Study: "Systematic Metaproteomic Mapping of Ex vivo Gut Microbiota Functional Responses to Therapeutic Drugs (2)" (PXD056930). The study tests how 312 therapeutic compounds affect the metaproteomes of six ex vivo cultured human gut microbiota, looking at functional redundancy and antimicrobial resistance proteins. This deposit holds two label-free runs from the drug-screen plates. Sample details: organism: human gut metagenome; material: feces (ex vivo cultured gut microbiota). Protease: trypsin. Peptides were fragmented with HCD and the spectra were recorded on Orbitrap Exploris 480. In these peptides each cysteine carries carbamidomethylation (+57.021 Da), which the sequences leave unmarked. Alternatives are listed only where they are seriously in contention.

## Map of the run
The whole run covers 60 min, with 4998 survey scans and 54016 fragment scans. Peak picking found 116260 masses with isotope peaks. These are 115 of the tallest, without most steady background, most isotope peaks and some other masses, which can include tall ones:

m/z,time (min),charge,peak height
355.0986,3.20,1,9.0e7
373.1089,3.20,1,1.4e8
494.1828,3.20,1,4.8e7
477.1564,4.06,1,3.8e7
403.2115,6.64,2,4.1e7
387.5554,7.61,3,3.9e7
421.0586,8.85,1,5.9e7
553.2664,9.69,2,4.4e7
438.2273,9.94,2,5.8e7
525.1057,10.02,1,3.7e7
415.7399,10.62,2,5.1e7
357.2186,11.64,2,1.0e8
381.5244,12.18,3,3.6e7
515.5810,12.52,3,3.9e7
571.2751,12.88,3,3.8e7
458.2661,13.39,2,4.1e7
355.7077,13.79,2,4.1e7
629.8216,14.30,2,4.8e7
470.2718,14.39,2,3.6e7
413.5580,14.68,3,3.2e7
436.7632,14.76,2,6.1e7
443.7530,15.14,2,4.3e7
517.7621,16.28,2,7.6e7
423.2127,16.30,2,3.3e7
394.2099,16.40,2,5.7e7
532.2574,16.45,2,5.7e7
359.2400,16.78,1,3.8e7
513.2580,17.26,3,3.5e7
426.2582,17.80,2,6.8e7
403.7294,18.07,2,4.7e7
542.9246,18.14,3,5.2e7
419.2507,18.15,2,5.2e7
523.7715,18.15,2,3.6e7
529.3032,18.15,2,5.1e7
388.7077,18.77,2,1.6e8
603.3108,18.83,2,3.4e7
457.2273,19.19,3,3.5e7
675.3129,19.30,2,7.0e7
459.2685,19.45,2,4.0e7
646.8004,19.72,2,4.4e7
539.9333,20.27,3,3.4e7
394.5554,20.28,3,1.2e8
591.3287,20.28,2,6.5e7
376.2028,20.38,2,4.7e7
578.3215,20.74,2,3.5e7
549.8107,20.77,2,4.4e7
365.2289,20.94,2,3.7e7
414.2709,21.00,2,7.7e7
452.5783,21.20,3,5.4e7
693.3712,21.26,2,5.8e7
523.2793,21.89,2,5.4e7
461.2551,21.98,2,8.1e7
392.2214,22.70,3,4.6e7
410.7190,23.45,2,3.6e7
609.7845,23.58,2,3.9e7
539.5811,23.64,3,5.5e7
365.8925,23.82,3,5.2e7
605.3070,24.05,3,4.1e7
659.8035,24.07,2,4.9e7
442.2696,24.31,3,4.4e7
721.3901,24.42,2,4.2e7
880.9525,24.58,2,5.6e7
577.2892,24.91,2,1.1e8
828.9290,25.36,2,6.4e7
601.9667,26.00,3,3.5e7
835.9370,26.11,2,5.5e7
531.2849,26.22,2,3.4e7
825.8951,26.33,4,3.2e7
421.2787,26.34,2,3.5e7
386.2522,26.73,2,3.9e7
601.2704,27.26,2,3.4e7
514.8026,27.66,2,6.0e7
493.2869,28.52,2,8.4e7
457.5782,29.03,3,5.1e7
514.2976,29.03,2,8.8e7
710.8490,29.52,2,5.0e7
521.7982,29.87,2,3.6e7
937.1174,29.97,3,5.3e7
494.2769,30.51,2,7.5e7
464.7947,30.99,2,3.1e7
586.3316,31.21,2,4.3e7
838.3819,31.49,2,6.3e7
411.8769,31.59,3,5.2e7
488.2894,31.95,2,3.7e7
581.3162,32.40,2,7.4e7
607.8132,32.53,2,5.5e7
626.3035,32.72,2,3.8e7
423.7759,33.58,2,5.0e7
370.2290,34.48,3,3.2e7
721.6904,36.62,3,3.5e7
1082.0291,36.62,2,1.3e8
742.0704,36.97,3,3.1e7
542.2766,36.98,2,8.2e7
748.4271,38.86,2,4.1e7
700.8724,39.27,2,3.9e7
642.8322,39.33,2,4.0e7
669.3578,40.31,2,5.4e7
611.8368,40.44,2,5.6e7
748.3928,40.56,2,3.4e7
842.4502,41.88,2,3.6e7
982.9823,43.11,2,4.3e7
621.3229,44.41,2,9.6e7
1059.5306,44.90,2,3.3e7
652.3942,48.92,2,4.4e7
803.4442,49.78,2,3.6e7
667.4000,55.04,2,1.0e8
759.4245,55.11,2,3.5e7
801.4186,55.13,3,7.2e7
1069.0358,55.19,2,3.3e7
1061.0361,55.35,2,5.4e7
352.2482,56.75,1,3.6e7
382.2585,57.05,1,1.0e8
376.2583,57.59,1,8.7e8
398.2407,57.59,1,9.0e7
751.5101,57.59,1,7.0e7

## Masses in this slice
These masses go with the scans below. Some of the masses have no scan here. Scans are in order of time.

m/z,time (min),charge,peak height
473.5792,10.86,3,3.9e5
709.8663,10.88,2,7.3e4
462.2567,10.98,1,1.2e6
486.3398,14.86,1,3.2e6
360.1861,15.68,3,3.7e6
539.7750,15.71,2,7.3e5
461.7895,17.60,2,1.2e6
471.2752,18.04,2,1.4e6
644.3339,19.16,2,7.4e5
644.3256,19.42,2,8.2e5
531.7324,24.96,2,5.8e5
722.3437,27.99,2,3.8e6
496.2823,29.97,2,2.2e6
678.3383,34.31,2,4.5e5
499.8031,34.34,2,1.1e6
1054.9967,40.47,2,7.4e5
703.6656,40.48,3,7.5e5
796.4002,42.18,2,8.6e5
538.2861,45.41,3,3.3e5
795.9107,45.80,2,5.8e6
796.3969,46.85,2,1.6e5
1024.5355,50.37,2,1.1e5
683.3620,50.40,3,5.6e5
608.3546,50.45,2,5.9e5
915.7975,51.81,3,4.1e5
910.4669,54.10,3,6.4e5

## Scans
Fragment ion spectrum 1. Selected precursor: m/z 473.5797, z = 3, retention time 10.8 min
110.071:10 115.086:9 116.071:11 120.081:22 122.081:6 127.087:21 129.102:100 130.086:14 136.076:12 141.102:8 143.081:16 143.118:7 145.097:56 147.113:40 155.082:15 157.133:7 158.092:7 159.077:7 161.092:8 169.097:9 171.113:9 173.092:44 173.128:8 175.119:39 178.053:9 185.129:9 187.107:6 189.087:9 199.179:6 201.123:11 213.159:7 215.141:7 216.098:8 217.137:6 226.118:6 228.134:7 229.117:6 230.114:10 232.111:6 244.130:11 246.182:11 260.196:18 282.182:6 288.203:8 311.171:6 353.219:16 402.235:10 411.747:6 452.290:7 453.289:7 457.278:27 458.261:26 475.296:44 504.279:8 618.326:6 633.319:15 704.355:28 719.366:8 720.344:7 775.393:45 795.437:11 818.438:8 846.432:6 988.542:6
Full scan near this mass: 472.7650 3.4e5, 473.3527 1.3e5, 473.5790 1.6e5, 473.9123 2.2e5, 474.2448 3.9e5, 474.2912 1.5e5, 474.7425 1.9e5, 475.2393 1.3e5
Suggested sequence: QTKEVEDNSQLK, highly likely, 85%
Assignments:
* 147.113 = y1
* 260.196 = y2
* 704.355 = y6
* 230.114 = b2
* 244.130 = b4++
* 129.102 = y1-H2O
* 130.086 = y1-NH3
* 457.278 = y4-H2O
* 458.261 = y4-NH3

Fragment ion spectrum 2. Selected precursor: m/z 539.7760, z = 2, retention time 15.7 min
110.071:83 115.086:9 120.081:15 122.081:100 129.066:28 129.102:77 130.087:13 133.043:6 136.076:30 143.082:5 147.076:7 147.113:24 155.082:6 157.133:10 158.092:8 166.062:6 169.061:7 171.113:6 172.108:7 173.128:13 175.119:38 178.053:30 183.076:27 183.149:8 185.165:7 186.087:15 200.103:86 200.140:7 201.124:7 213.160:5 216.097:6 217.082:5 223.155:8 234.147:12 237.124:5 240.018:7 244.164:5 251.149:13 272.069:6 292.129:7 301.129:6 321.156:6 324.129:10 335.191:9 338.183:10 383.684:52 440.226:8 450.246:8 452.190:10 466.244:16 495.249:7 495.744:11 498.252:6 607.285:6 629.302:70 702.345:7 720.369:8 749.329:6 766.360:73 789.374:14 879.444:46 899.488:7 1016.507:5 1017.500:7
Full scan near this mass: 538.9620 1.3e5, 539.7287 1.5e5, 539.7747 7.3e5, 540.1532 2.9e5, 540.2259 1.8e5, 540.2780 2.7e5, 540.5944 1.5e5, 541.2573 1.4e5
Suggested sequence: AQIHYQYR, almost certain, 99%
Assignments:
* 175.119 = y1
* 338.183 = y2
* 466.244 = y3
* 629.302 = y4
* 766.360 = y5
* 383.684 = y5++
* 879.444 = y6
* 440.226 = y6++
* 200.103 = b2
* 450.246 = b4
* 158.092 = y1-NH3
* 321.156 = y2-NH3
* 749.329 = y5-NH3
* 495.744 = y7-NH3++
* 183.076 = b2-NH3
* 172.108 = a2
* 223.155 = int. IH-CO
* 251.149 = int. IH
* 292.129 = int. YQ
* 301.129 = int. HY
* 110.071 = H immonium
* 136.076 = Y immonium

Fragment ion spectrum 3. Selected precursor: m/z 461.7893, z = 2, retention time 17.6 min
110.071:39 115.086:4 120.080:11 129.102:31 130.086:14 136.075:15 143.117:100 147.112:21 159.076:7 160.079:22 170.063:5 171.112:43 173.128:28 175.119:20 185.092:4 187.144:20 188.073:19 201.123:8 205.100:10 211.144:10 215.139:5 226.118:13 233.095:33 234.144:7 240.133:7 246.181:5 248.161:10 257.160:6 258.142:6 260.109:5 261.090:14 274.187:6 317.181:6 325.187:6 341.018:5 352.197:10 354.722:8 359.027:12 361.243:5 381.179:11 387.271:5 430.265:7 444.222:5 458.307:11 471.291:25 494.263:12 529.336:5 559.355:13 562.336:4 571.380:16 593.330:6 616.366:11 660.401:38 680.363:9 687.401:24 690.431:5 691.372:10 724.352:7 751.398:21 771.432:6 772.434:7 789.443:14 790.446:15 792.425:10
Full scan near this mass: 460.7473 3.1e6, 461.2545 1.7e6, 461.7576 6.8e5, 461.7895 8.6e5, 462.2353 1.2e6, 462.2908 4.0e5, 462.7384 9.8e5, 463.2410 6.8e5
Suggested sequence: TLHPLITK, almost certain, 98%
Assignments:
* 147.112 = y1
* 248.161 = y2
* 361.243 = y3
* 571.380 = y5
* 354.722 = y6++
* 215.139 = b2
* 352.197 = b3
* 562.336 = b5
* 129.102 = y1-H2O
* 130.086 = y1-NH3
* 690.431 = y6-H2O
* 187.144 = a2
* 110.071 = H immonium
Another precursor seems to contribute: AVASVLM(+15.99)SK [z=2] - b2 171.112, y2 234.144, y3 381.179, y4 494.263, y5 593.330, y6 680.363, y7 751.398

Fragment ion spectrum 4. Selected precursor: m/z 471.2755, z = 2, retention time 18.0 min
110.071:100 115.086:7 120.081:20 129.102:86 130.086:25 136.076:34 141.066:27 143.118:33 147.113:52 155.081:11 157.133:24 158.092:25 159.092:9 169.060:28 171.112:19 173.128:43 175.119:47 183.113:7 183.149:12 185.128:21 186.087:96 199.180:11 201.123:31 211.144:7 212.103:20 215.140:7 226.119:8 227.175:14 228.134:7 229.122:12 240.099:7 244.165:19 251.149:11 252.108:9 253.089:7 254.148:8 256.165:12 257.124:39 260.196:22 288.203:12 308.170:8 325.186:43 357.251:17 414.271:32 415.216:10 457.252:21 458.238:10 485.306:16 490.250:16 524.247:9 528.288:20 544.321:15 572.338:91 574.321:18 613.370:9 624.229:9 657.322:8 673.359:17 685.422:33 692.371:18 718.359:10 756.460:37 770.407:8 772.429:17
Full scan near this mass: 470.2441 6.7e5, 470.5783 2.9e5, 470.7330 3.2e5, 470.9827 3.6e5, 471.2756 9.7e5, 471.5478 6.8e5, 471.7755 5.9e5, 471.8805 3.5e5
Suggested sequence: ANAISAGPIK, almost certain, 99%
Assignments:
* 147.113 = y1
* 260.196 = y2
* 357.251 = y3
* 414.271 = y4
* 485.306 = y5
* 572.338 = y6
* 685.422 = y7
* 756.460 = y8
* 186.087 = b2
* 257.124 = b3
* 129.102 = y1-H2O
* 130.086 = y1-NH3
* 169.060 = b2-NH3
* 240.099 = b3-NH3
* 158.092 = a2
* 226.119 = int. AGP

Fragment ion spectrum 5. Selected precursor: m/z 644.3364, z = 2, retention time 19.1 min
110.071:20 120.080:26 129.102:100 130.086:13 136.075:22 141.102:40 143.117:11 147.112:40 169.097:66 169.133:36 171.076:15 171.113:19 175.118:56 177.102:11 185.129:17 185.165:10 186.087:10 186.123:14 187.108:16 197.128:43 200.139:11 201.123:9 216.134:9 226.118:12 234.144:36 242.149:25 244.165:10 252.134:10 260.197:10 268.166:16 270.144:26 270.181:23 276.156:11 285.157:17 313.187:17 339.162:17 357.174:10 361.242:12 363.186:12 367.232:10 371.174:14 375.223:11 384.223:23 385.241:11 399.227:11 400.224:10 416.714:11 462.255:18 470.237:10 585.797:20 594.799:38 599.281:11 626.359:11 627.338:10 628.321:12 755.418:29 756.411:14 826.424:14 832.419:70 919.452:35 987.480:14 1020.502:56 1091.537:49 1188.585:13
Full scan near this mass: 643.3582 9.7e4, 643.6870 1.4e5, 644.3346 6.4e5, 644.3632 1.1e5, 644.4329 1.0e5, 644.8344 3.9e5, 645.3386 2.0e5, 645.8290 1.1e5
Suggested sequence: VPATSPCIVESK, almost certain, 99%
Assignments:
* 147.112 = y1
* 234.144 = y2
* 363.186 = y3
* 462.255 = y4
* 832.419 = y7
* 416.714 = y7++
* 919.452 = y8
* 1020.502 = y9
* 1091.537 = y10
* 1188.585 = y11
* 594.799 = y11++
* 197.128 = b2
* 268.166 = b3
* 129.102 = y1-H2O
* 130.086 = y1-NH3
* 216.134 = y2-H2O
* 585.797 = y11-H2O++
* 169.133 = a2
* 252.134 = int. PAT-H2O
* 270.144 = int. PAT
* 357.174 = int. PATS
* 371.174 = int. PCI
* 599.281 = int. PCIVE

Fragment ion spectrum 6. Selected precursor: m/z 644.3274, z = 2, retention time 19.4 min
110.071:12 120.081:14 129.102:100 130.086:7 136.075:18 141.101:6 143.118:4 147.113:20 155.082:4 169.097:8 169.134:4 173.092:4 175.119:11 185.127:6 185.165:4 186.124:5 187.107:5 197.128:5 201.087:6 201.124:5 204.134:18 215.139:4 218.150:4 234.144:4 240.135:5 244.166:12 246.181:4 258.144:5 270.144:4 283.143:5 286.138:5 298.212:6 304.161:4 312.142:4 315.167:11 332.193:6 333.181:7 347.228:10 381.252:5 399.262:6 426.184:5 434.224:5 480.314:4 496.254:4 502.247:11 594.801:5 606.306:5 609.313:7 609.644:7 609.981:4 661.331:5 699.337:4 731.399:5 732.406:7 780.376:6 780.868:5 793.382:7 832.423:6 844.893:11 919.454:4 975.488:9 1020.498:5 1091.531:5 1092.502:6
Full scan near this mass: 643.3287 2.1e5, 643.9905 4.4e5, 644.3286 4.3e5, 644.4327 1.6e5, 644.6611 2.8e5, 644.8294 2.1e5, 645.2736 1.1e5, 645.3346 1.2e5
The same precursor as scan 5 and at about the same time. Shared peaks include scan 5's b2, y1, y2, y7, y8, y9, y10 and y11++.
Suggested sequence: VPATSPCIVESK, highly likely, 90%
Assignments:
* 147.113 = y1
* 234.144 = y2
* 832.423 = y7
* 919.454 = y8
* 1020.498 = y9
* 1091.531 = y10
* 594.801 = y11++
* 197.128 = b2
* 129.102 = y1-H2O
* 130.086 = y1-NH3
* 169.134 = a2

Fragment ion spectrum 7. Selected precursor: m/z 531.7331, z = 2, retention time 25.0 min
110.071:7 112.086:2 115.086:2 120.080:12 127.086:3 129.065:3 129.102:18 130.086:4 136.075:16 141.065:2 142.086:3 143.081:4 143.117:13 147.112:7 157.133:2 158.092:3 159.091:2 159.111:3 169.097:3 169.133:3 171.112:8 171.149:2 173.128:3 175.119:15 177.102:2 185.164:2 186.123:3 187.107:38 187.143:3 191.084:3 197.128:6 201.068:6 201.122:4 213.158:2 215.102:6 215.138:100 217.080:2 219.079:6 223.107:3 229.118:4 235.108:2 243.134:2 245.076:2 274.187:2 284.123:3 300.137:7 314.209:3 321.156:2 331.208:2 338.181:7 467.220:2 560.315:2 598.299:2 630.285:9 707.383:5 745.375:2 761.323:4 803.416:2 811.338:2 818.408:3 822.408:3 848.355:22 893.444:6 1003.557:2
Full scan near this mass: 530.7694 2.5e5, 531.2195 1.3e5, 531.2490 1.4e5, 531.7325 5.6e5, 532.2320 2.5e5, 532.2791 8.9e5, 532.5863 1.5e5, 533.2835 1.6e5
Suggested sequence: DVSMYEYR, almost certain, 99%
Assignments:
* 175.119 = y1
* 338.181 = y2
* 467.220 = y3
* 630.285 = y4
* 761.323 = y5
* 848.355 = y6
* 215.102 = b2
* 158.092 = y1-NH3
* 321.156 = y2-NH3
* 284.123 = b3-H2O
* 187.107 = a2
* 112.086 = R-NH3 immonium
* 136.075 = Y immonium

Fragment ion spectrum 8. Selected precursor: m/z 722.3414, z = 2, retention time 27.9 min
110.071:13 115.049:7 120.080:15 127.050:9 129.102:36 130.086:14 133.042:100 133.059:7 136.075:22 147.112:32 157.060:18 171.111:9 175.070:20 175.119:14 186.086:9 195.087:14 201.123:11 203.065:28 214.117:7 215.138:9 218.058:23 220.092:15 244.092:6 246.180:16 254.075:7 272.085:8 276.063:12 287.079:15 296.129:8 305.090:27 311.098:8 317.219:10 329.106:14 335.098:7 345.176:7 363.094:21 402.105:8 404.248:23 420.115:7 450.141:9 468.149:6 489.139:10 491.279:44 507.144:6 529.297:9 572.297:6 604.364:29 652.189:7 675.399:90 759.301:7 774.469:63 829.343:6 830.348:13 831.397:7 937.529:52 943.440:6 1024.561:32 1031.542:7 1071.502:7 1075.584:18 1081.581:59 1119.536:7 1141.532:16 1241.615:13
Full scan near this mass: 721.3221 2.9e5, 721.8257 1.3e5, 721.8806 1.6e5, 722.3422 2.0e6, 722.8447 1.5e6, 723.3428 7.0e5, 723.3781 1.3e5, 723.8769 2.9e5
Suggested sequence: SDCGSYVALSSAVK, almost certain, 99%
Assignments:
* 147.112 = y1
* 246.180 = y2
* 317.219 = y3
* 404.248 = y4
* 491.279 = y5
* 604.364 = y6
* 675.399 = y7
* 774.469 = y8
* 937.529 = y9
* 1024.561 = y10
* 1081.581 = y11
* 1241.615 = y12
* 203.065 = b2
* 363.094 = b3
* 420.115 = b4
* 507.144 = b5
* 129.102 = y1-H2O
* 130.086 = y1-NH3
* 402.105 = b4-H2O
* 489.139 = b5-H2O
* 175.070 = a2
* 335.098 = a3
* 171.111 = int. VA
* 201.123 = int. LS
* 218.058 = int. CG
* 276.063 = int. DC
* 287.079 = int. CGS-H2O
* 305.090 = int. CGS
* 345.176 = int. SSAV
* 468.149 = int. CGSY
* 133.042 = C(cam) immonium
* 136.075 = Y immonium

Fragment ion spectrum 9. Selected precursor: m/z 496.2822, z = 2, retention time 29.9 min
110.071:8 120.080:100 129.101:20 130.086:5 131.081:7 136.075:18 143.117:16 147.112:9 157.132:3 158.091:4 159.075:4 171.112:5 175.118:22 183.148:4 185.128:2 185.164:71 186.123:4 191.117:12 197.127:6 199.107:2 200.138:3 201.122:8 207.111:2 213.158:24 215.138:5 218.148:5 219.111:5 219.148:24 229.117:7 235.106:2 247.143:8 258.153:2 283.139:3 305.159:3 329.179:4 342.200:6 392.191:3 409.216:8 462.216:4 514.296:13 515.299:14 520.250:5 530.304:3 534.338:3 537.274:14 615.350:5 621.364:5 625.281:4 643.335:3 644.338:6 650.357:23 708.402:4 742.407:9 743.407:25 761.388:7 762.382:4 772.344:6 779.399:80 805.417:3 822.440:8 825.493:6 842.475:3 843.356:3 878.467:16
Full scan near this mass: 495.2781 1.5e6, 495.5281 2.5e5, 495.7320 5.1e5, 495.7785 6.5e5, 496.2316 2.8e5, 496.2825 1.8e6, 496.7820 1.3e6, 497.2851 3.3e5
Suggested sequence: LVEIQSFR, highly likely, 85%; LVELAGFSR, less likely, 15%
More than one sequence is compatible with the scan.
Assignments, assuming the first:
* 175.118 = y1
* 409.216 = y3
* 537.274 = y4
* 650.357 = y5
* 779.399 = y6
* 878.467 = y7
* 213.158 = b2
* 342.200 = b3
* 158.091 = y1-NH3
* 305.159 = y2-NH3
* 392.191 = y3-NH3
* 520.250 = y4-NH3
* 761.388 = y6-H2O
* 185.164 = a2
* 201.122 = int. VE-CO
* 207.111 = int. SF-CO
* 229.117 = int. VE
* 235.106 = int. SF
* 329.179 = int. IQS
* 120.080 = F immonium

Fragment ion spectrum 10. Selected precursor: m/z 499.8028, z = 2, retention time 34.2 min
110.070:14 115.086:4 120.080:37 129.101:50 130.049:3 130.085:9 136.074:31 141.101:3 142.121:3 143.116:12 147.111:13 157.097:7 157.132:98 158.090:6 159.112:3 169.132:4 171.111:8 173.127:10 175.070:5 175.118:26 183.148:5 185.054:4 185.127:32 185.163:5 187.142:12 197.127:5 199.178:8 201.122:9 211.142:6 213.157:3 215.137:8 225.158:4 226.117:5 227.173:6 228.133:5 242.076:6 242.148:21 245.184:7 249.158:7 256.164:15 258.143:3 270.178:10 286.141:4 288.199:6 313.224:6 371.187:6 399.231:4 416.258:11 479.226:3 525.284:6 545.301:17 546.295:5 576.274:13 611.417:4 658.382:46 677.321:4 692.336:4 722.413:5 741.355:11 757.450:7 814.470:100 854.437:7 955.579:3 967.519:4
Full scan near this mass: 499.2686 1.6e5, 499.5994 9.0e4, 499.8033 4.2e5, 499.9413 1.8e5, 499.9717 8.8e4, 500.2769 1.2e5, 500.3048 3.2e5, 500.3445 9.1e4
Suggested sequence: AIGVLEQLR, almost certain, 99%
Assignments:
* 175.118 = y1
* 288.199 = y2
* 416.258 = y3
* 545.301 = y4
* 658.382 = y5
* 757.450 = y6
* 814.470 = y7
* 185.127 = b2
* 242.148 = b3
* 158.090 = y1-NH3
* 399.231 = y3-NH3
* 157.132 = a2
* 129.101 = int. GV-CO
* 143.116 = int. IG-CO
* 157.097 = int. GV
* 171.111 = int. IG
* 185.163 = int. VL-CO
* 213.157 = int. VL
* 270.178 = int. IGV
* 371.187 = int. LEQ
Another precursor seems to contribute: KIFFVSVTPCTAK [z=3] - y1 147.111, y4 479.226, y5 576.274, y6 677.321, b6 722.413

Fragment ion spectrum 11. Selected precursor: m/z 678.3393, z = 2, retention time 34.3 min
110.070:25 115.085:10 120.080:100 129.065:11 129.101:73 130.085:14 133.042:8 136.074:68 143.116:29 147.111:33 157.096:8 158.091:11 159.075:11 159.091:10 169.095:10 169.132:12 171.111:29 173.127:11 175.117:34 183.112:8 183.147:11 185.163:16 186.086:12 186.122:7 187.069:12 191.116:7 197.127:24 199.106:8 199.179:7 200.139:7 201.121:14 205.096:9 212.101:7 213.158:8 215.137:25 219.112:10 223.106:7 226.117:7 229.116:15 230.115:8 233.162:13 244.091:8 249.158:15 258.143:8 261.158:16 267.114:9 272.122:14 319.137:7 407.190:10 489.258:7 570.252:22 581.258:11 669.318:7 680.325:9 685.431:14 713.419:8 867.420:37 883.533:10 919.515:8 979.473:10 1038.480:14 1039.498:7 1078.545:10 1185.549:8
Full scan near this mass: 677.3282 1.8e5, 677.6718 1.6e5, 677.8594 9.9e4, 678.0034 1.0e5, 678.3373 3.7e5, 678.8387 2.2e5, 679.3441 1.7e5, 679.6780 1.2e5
Suggested sequence: VAFGNPTVYMEK, almost certain, 99%
Assignments:
* 147.111 = y1
* 407.190 = y3
* 570.252 = y4
* 669.318 = y5
* 867.420 = y7
* 1038.480 = y9
* 1185.549 = y10
* 171.111 = b2
* 129.101 = y1-H2O
* 130.085 = y1-NH3
* 258.143 = y2-H2O
* 143.116 = a2
* 319.137 = int. FGN
* 120.080 = F immonium
* 136.074 = Y immonium

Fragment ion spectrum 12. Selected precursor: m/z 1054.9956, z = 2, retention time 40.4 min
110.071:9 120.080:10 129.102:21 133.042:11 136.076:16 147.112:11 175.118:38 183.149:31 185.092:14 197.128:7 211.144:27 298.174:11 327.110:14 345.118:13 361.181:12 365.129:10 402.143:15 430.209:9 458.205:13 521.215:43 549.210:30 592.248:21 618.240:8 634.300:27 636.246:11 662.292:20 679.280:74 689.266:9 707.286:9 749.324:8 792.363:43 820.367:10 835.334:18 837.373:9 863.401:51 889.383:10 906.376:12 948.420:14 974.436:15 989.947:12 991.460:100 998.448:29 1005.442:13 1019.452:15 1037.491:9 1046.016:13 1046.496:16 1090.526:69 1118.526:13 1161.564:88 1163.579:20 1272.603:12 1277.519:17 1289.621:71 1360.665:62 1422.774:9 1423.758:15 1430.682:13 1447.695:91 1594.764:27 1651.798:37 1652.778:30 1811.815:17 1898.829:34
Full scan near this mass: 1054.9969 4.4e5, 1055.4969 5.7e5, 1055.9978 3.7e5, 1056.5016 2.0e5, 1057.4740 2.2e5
Suggested sequence: LPSCGFSAQAVQALSACGER, almost certain, 99%
Assignments:
* 175.118 = y1
* 361.181 = y3
* 521.215 = y4
* 592.248 = y5
* 679.280 = y6
* 792.363 = y7
* 863.401 = y8
* 991.460 = y9
* 1090.526 = y10
* 1161.564 = y11
* 1289.621 = y12
* 1360.665 = y13
* 1447.695 = y14
* 1594.764 = y15
* 1651.798 = y16
* 1811.815 = y17
* 1898.829 = y18
* 998.448 = y19++
* 211.144 = b2
* 298.174 = b3
* 458.205 = b4
* 662.292 = b6
* 749.324 = b7
* 820.367 = b8
* 948.420 = b9
* 1019.452 = b10
* 1118.526 = b11
* 1430.682 = b14
* 974.436 = y9-NH3
* 1272.603 = y12-NH3
* 989.947 = y19-NH3++
* 183.149 = a2
* 430.209 = a4
* 634.300 = a6
* 1046.496 = p-NH3++
* 185.092 = int. PS
* 365.129 = int. CGF
* 402.143 = int. PSCG
* 549.210 = int. PSCGF
* 636.246 = int. PSCGFS
* 120.080 = F immonium
* 133.042 = C(cam) immonium

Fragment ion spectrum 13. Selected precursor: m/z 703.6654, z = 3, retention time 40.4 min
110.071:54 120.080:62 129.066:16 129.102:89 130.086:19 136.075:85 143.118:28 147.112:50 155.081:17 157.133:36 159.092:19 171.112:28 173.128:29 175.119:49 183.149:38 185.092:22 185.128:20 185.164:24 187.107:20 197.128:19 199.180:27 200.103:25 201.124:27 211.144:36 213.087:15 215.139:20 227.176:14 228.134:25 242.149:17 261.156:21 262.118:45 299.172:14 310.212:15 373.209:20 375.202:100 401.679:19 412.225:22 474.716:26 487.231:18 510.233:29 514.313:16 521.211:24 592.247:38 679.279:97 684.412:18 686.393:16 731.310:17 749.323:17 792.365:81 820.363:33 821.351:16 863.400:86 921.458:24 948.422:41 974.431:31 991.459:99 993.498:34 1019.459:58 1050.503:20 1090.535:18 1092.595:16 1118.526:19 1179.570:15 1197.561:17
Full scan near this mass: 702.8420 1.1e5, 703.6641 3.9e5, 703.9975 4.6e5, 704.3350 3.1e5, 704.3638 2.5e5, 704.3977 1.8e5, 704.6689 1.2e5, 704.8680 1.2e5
Same neutral mass as scan 12, in a different charge state and at about the same time. The peaks in common include scan 12's y1, y4, y5, y6, y7, y8, y9 and y10.
Suggested sequence: LPSCGFSAQAVQALSACGER, almost certain, 98%
Assignments:
* 175.119 = y1
* 521.211 = y4
* 592.247 = y5
* 679.279 = y6
* 792.365 = y7
* 863.400 = y8
* 991.459 = y9
* 1090.535 = y10
* 211.144 = b2
* 749.323 = b7
* 820.363 = b8
* 948.422 = b9
* 1019.459 = b10
* 1118.526 = b11
* 974.431 = y9-NH3
* 487.231 = y9-H2O++
* 731.310 = b7-H2O
* 183.149 = a2
* 143.118 = int. AV-CO
* 157.133 = int. AL-CO
* 171.112 = int. AV
* 173.128 = int. LS-CO
* 185.092 = int. PS
* 185.128 = int. AL
* 200.103 = int. AQ
* 201.124 = int. LS
* 228.134 = int. VQ
* 299.172 = int. QAV
* 120.080 = F immonium

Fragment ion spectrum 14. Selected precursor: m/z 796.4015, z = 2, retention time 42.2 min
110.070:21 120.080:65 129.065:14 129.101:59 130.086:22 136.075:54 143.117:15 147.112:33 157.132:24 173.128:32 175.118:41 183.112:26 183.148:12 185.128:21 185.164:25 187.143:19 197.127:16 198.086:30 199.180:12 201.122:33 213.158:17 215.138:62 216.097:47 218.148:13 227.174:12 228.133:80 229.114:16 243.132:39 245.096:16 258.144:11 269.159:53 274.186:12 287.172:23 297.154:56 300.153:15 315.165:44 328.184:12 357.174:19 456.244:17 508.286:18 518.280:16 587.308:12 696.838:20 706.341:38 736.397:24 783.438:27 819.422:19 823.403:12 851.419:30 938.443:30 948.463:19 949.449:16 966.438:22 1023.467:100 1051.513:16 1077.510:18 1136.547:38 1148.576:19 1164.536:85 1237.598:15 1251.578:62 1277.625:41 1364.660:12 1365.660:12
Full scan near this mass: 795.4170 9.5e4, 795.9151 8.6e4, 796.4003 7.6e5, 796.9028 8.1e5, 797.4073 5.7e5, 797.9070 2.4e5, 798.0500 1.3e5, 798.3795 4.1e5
Suggested sequence: GAVIDLGN(+0.98)DVEGYLR, almost certain, 99%
Assignments:
* 175.118 = y1
* 508.286 = y4
* 736.397 = y6
* 851.419 = y7
* 966.438 = y8
* 1023.467 = y9
* 1136.547 = y10
* 1251.578 = y11
* 1364.660 = y12
* 129.065 = b2
* 228.133 = b3
* 456.244 = b5
* 938.443 = b10-NH3
* 328.184 = int. VID
* 136.075 = Y immonium
* 1365.660 = y12 M+1

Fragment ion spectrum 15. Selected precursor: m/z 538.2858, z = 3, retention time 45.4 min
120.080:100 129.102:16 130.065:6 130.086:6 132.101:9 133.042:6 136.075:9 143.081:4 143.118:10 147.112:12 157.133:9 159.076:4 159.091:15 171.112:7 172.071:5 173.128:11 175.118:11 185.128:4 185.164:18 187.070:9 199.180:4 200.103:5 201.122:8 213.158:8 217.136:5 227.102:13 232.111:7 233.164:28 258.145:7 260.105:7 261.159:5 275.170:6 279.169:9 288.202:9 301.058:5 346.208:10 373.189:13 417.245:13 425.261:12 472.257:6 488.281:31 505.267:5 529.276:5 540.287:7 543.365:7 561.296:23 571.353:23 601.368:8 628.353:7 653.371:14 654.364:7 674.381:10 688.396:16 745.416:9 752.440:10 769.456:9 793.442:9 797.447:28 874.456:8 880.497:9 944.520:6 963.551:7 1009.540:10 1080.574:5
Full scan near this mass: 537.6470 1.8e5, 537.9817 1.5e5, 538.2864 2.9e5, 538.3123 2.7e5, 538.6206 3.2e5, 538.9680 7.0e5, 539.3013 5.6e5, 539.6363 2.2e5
Suggested sequence: FLGNTAEQVIDHLR, almost certain, 99%
Assignments:
* 175.118 = y1
* 288.202 = y2
* 425.261 = y3
* 540.287 = y4
* 653.371 = y5
* 752.440 = y6
* 880.497 = y7
* 1009.540 = y8
* 1080.574 = y9
* 261.159 = b2
* 233.164 = a2
* 120.080 = F immonium

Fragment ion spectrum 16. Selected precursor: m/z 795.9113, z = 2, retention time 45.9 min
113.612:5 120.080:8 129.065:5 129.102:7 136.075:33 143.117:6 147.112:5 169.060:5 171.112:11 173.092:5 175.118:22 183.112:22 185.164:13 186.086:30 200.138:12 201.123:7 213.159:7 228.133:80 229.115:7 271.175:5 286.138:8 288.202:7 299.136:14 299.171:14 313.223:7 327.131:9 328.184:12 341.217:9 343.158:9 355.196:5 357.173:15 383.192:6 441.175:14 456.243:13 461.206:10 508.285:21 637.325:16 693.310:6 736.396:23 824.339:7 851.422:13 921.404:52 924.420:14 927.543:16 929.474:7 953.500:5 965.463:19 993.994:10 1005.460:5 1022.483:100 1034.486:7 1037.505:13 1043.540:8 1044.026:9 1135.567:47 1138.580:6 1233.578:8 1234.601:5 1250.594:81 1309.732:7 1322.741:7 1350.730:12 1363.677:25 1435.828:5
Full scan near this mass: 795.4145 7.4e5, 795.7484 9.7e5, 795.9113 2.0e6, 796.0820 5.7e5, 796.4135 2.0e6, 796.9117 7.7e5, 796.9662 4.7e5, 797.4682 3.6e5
Compared with scan 14, this peptide measures about 0.98 Da lighter. Shared peaks include scan 14's b2, b3, b5, y1, y4, y6 and y7. Moved by the same mass: scan 14's y8 to 965.463, y9 to 1022.483, y10 to 1135.567, y11 to 1250.594, y12 to 1363.677.
Suggested sequence: GAVIDLGNDVEGYLR, almost certain, 99%
Assignments:
* 175.118 = y1
* 288.202 = y2
* 508.285 = y4
* 637.325 = y5
* 736.396 = y6
* 851.422 = y7
* 965.463 = y8
* 1022.483 = y9
* 1135.567 = y10
* 1250.594 = y11
* 1363.677 = y12
* 129.065 = b2
* 228.133 = b3
* 341.217 = b4
* 456.243 = b5
* 271.175 = y2-NH3
* 1005.460 = y9-NH3
* 1233.578 = y11-NH3
* 200.138 = a3
* 313.223 = a4
* 143.117 = int. AV-CO
* 171.112 = int. AV
* 185.164 = int. VI-CO
* 201.123 = int. ID-CO
* 213.159 = int. VI
* 229.115 = int. ID
* 286.138 = int. DLG
* 328.184 = int. VID
* 136.075 = Y immonium
Another precursor seems to contribute: ANLVEGVRPDSIVIPMQCVMR [z=3] - b2 186.086, b3 299.171, y5 693.310, y7 921.404, y8 1034.486, b11 1138.580, b13 1350.730

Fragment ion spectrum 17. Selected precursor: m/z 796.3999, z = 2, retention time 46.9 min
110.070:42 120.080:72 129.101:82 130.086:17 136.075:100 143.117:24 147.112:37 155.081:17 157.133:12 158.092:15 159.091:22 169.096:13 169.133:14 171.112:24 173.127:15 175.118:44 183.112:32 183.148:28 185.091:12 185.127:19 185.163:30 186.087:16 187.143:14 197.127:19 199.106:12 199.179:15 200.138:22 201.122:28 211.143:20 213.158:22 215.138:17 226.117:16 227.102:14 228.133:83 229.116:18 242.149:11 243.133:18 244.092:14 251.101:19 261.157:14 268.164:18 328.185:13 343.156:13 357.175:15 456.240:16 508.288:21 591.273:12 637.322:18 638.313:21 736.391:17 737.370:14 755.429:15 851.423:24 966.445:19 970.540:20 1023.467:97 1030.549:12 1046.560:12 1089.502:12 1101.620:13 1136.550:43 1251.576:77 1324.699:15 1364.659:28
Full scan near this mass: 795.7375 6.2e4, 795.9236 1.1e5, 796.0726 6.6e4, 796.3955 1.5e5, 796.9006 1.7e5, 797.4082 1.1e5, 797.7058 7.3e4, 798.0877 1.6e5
Same precursor as scan 14, but 5 min later. Recurring here: scan 14's y4, y6, y7, y8, y9, y10, y11 and y12.
Suggested sequence: GAVIDLGN(+0.98)DVEGYLR, almost certain, 99%
Assignments:
* 175.118 = y1
* 508.288 = y4
* 637.322 = y5
* 736.391 = y6
* 851.423 = y7
* 966.445 = y8
* 1023.467 = y9
* 1136.550 = y10
* 1251.576 = y11
* 1364.659 = y12
* 228.133 = b3
* 456.240 = b5
* 158.092 = y1-NH3
* 200.138 = a3
* 328.185 = int. VID
* 136.075 = Y immonium

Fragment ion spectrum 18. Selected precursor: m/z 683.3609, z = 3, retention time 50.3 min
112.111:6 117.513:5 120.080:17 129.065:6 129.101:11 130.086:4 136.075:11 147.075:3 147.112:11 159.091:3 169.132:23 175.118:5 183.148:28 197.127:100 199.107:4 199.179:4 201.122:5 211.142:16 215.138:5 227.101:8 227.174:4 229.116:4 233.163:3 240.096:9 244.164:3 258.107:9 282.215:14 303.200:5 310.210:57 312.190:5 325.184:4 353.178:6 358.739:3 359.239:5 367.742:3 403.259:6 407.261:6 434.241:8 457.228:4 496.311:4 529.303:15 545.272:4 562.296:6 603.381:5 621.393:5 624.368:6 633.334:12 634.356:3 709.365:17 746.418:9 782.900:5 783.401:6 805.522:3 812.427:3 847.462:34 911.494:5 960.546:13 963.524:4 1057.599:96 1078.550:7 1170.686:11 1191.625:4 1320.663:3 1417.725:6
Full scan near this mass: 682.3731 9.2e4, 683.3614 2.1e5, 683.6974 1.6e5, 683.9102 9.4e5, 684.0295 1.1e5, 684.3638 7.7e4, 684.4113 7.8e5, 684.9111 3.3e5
Suggested sequence: EQIIFPEIDFEKVDAVR, highly likely, 90%
Assignments:
* 175.118 = y1
* 963.524 = y8
* 1078.550 = y9
* 1191.625 = y10
* 1320.663 = y11
* 1417.725 = y12
* 709.365 = y12++
* 782.900 = y13++
* 258.107 = b2
* 240.096 = b2-H2O
* 353.178 = b3-H2O
* 120.080 = F immonium
* 783.401 = y13++ M+1

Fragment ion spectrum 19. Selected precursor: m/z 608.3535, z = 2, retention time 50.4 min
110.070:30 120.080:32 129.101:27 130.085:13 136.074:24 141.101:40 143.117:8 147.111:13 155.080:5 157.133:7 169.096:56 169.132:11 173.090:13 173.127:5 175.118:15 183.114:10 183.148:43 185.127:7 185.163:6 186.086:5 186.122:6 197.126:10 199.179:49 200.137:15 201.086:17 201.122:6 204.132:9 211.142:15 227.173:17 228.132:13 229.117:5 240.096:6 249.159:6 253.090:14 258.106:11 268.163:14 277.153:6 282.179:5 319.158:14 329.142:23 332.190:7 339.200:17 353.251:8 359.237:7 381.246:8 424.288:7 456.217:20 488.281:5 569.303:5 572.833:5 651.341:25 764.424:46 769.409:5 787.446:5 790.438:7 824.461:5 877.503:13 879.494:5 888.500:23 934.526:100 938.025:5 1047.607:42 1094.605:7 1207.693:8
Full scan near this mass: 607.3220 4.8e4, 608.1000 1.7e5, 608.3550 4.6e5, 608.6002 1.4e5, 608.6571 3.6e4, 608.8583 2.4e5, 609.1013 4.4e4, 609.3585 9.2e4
Suggested sequence: APIGILYELAR, highly likely, 90%
Assignments:
* 175.118 = y1
* 359.237 = y3
* 488.281 = y4
* 651.341 = y5
* 764.424 = y6
* 877.503 = y7
* 934.526 = y8
* 1047.607 = y9
* 572.833 = y10++
* 169.096 = b2
* 282.179 = b3
* 339.200 = b4
* 141.101 = a2
* 268.163 = int. PIG
* 381.246 = int. PIGI
* 136.074 = Y immonium

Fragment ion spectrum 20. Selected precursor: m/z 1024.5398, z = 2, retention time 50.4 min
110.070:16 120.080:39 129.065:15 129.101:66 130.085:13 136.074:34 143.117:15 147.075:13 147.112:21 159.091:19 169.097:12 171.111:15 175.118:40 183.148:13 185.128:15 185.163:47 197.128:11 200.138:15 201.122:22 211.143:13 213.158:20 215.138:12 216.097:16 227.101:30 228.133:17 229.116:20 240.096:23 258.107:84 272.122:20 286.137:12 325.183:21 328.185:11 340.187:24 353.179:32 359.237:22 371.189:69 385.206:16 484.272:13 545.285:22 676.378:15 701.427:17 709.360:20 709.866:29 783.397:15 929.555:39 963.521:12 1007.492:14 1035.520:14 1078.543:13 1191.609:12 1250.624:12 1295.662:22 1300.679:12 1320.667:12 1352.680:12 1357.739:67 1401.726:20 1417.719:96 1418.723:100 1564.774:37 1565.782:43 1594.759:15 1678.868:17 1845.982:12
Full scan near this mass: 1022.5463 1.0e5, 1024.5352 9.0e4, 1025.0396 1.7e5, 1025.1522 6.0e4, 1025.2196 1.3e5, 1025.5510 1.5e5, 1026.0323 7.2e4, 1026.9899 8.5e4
The same neutral mass as scan 18, in a different charge state and at about the same time. The peaks in common include scan 18's b2, y1, y8, y9, y11, y12 and y12++.
Suggested sequence: EQIIFPEIDFEKVDAVR, almost certain, 99%
Assignments:
* 175.118 = y1
* 963.521 = y8
* 1078.543 = y9
* 1320.667 = y11
* 1417.719 = y12
* 709.360 = y12++
* 1564.774 = y13
* 258.107 = b2
* 371.189 = b3
* 484.272 = b4
* 240.096 = b2-H2O
* 353.179 = b3-H2O
* 286.137 = int. VDA
* 385.206 = int. VDAV
* 120.080 = F immonium
* 709.866 = y12++ M+1
* 1418.723 = y12 M+1
* 1565.782 = y13 M+1

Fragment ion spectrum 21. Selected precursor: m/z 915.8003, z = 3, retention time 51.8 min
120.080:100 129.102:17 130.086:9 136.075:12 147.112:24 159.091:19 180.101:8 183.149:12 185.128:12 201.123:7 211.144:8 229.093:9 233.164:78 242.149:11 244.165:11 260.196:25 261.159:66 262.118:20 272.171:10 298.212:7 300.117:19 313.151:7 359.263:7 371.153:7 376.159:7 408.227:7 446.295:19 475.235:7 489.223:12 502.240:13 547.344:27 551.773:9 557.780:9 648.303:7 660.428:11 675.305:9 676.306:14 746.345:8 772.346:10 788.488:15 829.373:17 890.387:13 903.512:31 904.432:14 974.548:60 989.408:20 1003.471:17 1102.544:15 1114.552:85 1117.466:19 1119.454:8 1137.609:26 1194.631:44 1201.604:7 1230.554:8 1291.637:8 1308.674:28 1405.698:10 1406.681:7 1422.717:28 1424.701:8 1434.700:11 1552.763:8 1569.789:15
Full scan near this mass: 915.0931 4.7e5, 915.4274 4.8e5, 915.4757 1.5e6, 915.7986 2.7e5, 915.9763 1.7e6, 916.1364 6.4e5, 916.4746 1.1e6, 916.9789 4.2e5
Suggested sequence: IM(+15.99)NSALDELVVTDTIPLSAAAEACPK, highly likely, 90%
Assignments:
* 147.112 = y1
* 244.165 = y2
* 475.235 = y4
* 675.305 = y6
* 746.345 = y7
* 1114.552 = y11
* 557.780 = y11++
* 890.387 = b8
* 1003.471 = b9
* 1102.544 = b10
* 1201.604 = b11
* 129.102 = y1-H2O
* 130.086 = y1-NH3
Another precursor seems to contribute: FLFNNGYADQITSVLK [z=2] - y2 260.196, b2 261.159, y3 359.263, b3 408.227, y4 446.295, y5 547.344, y6 660.428, y7 788.488, y8 903.512, y9 974.548, y10 1137.609, y11 1194.631, y12 1308.674, y13 1422.717, y14 1569.789

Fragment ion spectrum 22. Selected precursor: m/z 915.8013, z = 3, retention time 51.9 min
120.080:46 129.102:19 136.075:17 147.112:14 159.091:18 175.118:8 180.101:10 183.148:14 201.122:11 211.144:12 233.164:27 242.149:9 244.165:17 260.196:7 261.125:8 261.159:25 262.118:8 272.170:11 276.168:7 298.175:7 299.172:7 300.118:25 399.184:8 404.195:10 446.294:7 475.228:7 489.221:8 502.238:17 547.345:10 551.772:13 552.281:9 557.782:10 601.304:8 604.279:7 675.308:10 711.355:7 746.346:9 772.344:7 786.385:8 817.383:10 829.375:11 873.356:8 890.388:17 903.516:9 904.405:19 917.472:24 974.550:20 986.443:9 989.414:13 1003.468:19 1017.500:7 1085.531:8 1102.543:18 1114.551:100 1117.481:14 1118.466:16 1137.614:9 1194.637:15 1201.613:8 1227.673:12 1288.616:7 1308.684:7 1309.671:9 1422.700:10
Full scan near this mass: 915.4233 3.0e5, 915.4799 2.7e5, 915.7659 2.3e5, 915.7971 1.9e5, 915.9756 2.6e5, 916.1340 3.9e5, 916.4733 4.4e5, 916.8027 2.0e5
The same precursor as scan 21 and at about the same time. The peaks in common include scan 21's b11, y1, y2, y4, y6, y7, y11 and y11++.
Suggested sequence: IM(+15.99)NSALDELVVTDTIPLSAAAEACPK, highly likely, 90%
Assignments:
* 147.112 = y1
* 244.165 = y2
* 404.195 = y3
* 475.228 = y4
* 604.279 = y5
* 675.308 = y6
* 746.346 = y7
* 817.383 = y8
* 1017.500 = y10
* 1114.551 = y11
* 557.782 = y11++
* 261.125 = b2
* 890.388 = b8
* 1003.468 = b9
* 1102.543 = b10
* 1201.613 = b11
* 129.102 = y1-H2O
* 873.356 = b8-NH3
* 986.443 = b9-NH3
* 298.175 = int. PLS
Another precursor seems to contribute: FLFNNGYADQITSVLK [z=2] - y2 260.196, b2 261.159, y4 446.294, y5 547.345, y8 903.516, y9 974.550, y10 1137.614, y11 1194.637

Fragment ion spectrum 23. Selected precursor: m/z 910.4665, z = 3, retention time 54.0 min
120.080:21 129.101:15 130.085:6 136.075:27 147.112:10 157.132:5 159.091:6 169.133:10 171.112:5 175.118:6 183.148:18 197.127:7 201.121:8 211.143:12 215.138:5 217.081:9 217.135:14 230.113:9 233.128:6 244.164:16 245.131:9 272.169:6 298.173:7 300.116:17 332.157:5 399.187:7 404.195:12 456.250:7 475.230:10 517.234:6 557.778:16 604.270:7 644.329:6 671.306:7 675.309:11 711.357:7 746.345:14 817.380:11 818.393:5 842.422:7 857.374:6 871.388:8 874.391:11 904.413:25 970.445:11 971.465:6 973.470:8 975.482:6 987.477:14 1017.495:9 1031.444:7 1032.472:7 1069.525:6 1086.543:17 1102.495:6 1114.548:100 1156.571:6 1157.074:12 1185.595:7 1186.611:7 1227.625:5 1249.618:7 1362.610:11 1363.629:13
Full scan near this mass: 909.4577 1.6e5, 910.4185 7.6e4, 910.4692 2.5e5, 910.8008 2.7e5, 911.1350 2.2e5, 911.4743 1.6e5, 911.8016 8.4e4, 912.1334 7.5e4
Compared with scan 21, this peptide measures about 16.00 Da lighter. Shared peaks include scan 21's y1, y2, y4, y6, y7, y11 and y11++. Shifted by that mass: scan 21's b8 to 874.391, b9 to 987.477, b10 to 1086.543, b11 to 1185.595.
Suggested sequence: IMNSALDELVVTDTIPLSAAAEACPK, almost certain, 99%
Assignments:
* 147.112 = y1
* 244.164 = y2
* 404.195 = y3
* 475.230 = y4
* 604.270 = y5
* 675.309 = y6
* 746.345 = y7
* 817.380 = y8
* 904.413 = y9
* 1017.495 = y10
* 1114.548 = y11
* 557.778 = y11++
* 1227.625 = y12
* 245.131 = b2
* 517.234 = b5
* 874.391 = b8
* 987.477 = b9
* 1086.543 = b10
* 1185.595 = b11
* 129.101 = y1-H2O
* 130.085 = y1-NH3
* 857.374 = b8-NH3
* 970.445 = b9-NH3
* 1069.525 = b10-NH3
* 217.135 = a2
* 183.148 = int. IP-CO
* 197.127 = int. TI-H2O
* 201.121 = int. VT
* 211.143 = int. IP
* 215.138 = int. TI
* 217.081 = int. TD
* 230.113 = int. SAA
* 298.173 = int. PLS

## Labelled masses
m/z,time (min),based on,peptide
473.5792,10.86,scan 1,QTKEVEDNSQLK
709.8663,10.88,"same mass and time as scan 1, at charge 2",QTKEVEDNSQLK
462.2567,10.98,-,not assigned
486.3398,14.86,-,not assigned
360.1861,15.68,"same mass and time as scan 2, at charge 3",AQIHYQYR
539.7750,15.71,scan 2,AQIHYQYR
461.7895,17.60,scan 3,TLHPLITK
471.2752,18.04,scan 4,ANAISAGPIK
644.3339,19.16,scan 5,VPATSPCIVESK
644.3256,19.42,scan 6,VPATSPCIVESK
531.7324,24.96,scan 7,DVSMYEYR
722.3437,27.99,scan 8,SDCGSYVALSSAVK
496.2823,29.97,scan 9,LVEIQSFR
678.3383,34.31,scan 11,VAFGNPTVYMEK
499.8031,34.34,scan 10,AIGVLEQLR
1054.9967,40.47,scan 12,LPSCGFSAQAVQALSACGER
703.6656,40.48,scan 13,LPSCGFSAQAVQALSACGER
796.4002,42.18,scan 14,GAVIDLGN(+0.98)DVEGYLR
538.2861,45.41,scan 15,FLGNTAEQVIDHLR
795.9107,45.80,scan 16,GAVIDLGNDVEGYLR
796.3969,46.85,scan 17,GAVIDLGN(+0.98)DVEGYLR
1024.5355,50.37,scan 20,EQIIFPEIDFEKVDAVR
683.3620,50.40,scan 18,EQIIFPEIDFEKVDAVR
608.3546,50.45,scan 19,APIGILYELAR
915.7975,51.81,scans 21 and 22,IM(+15.99)NSALDELVVTDTIPLSAAAEACPK
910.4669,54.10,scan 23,IMNSALDELVVTDTIPLSAAAEACPK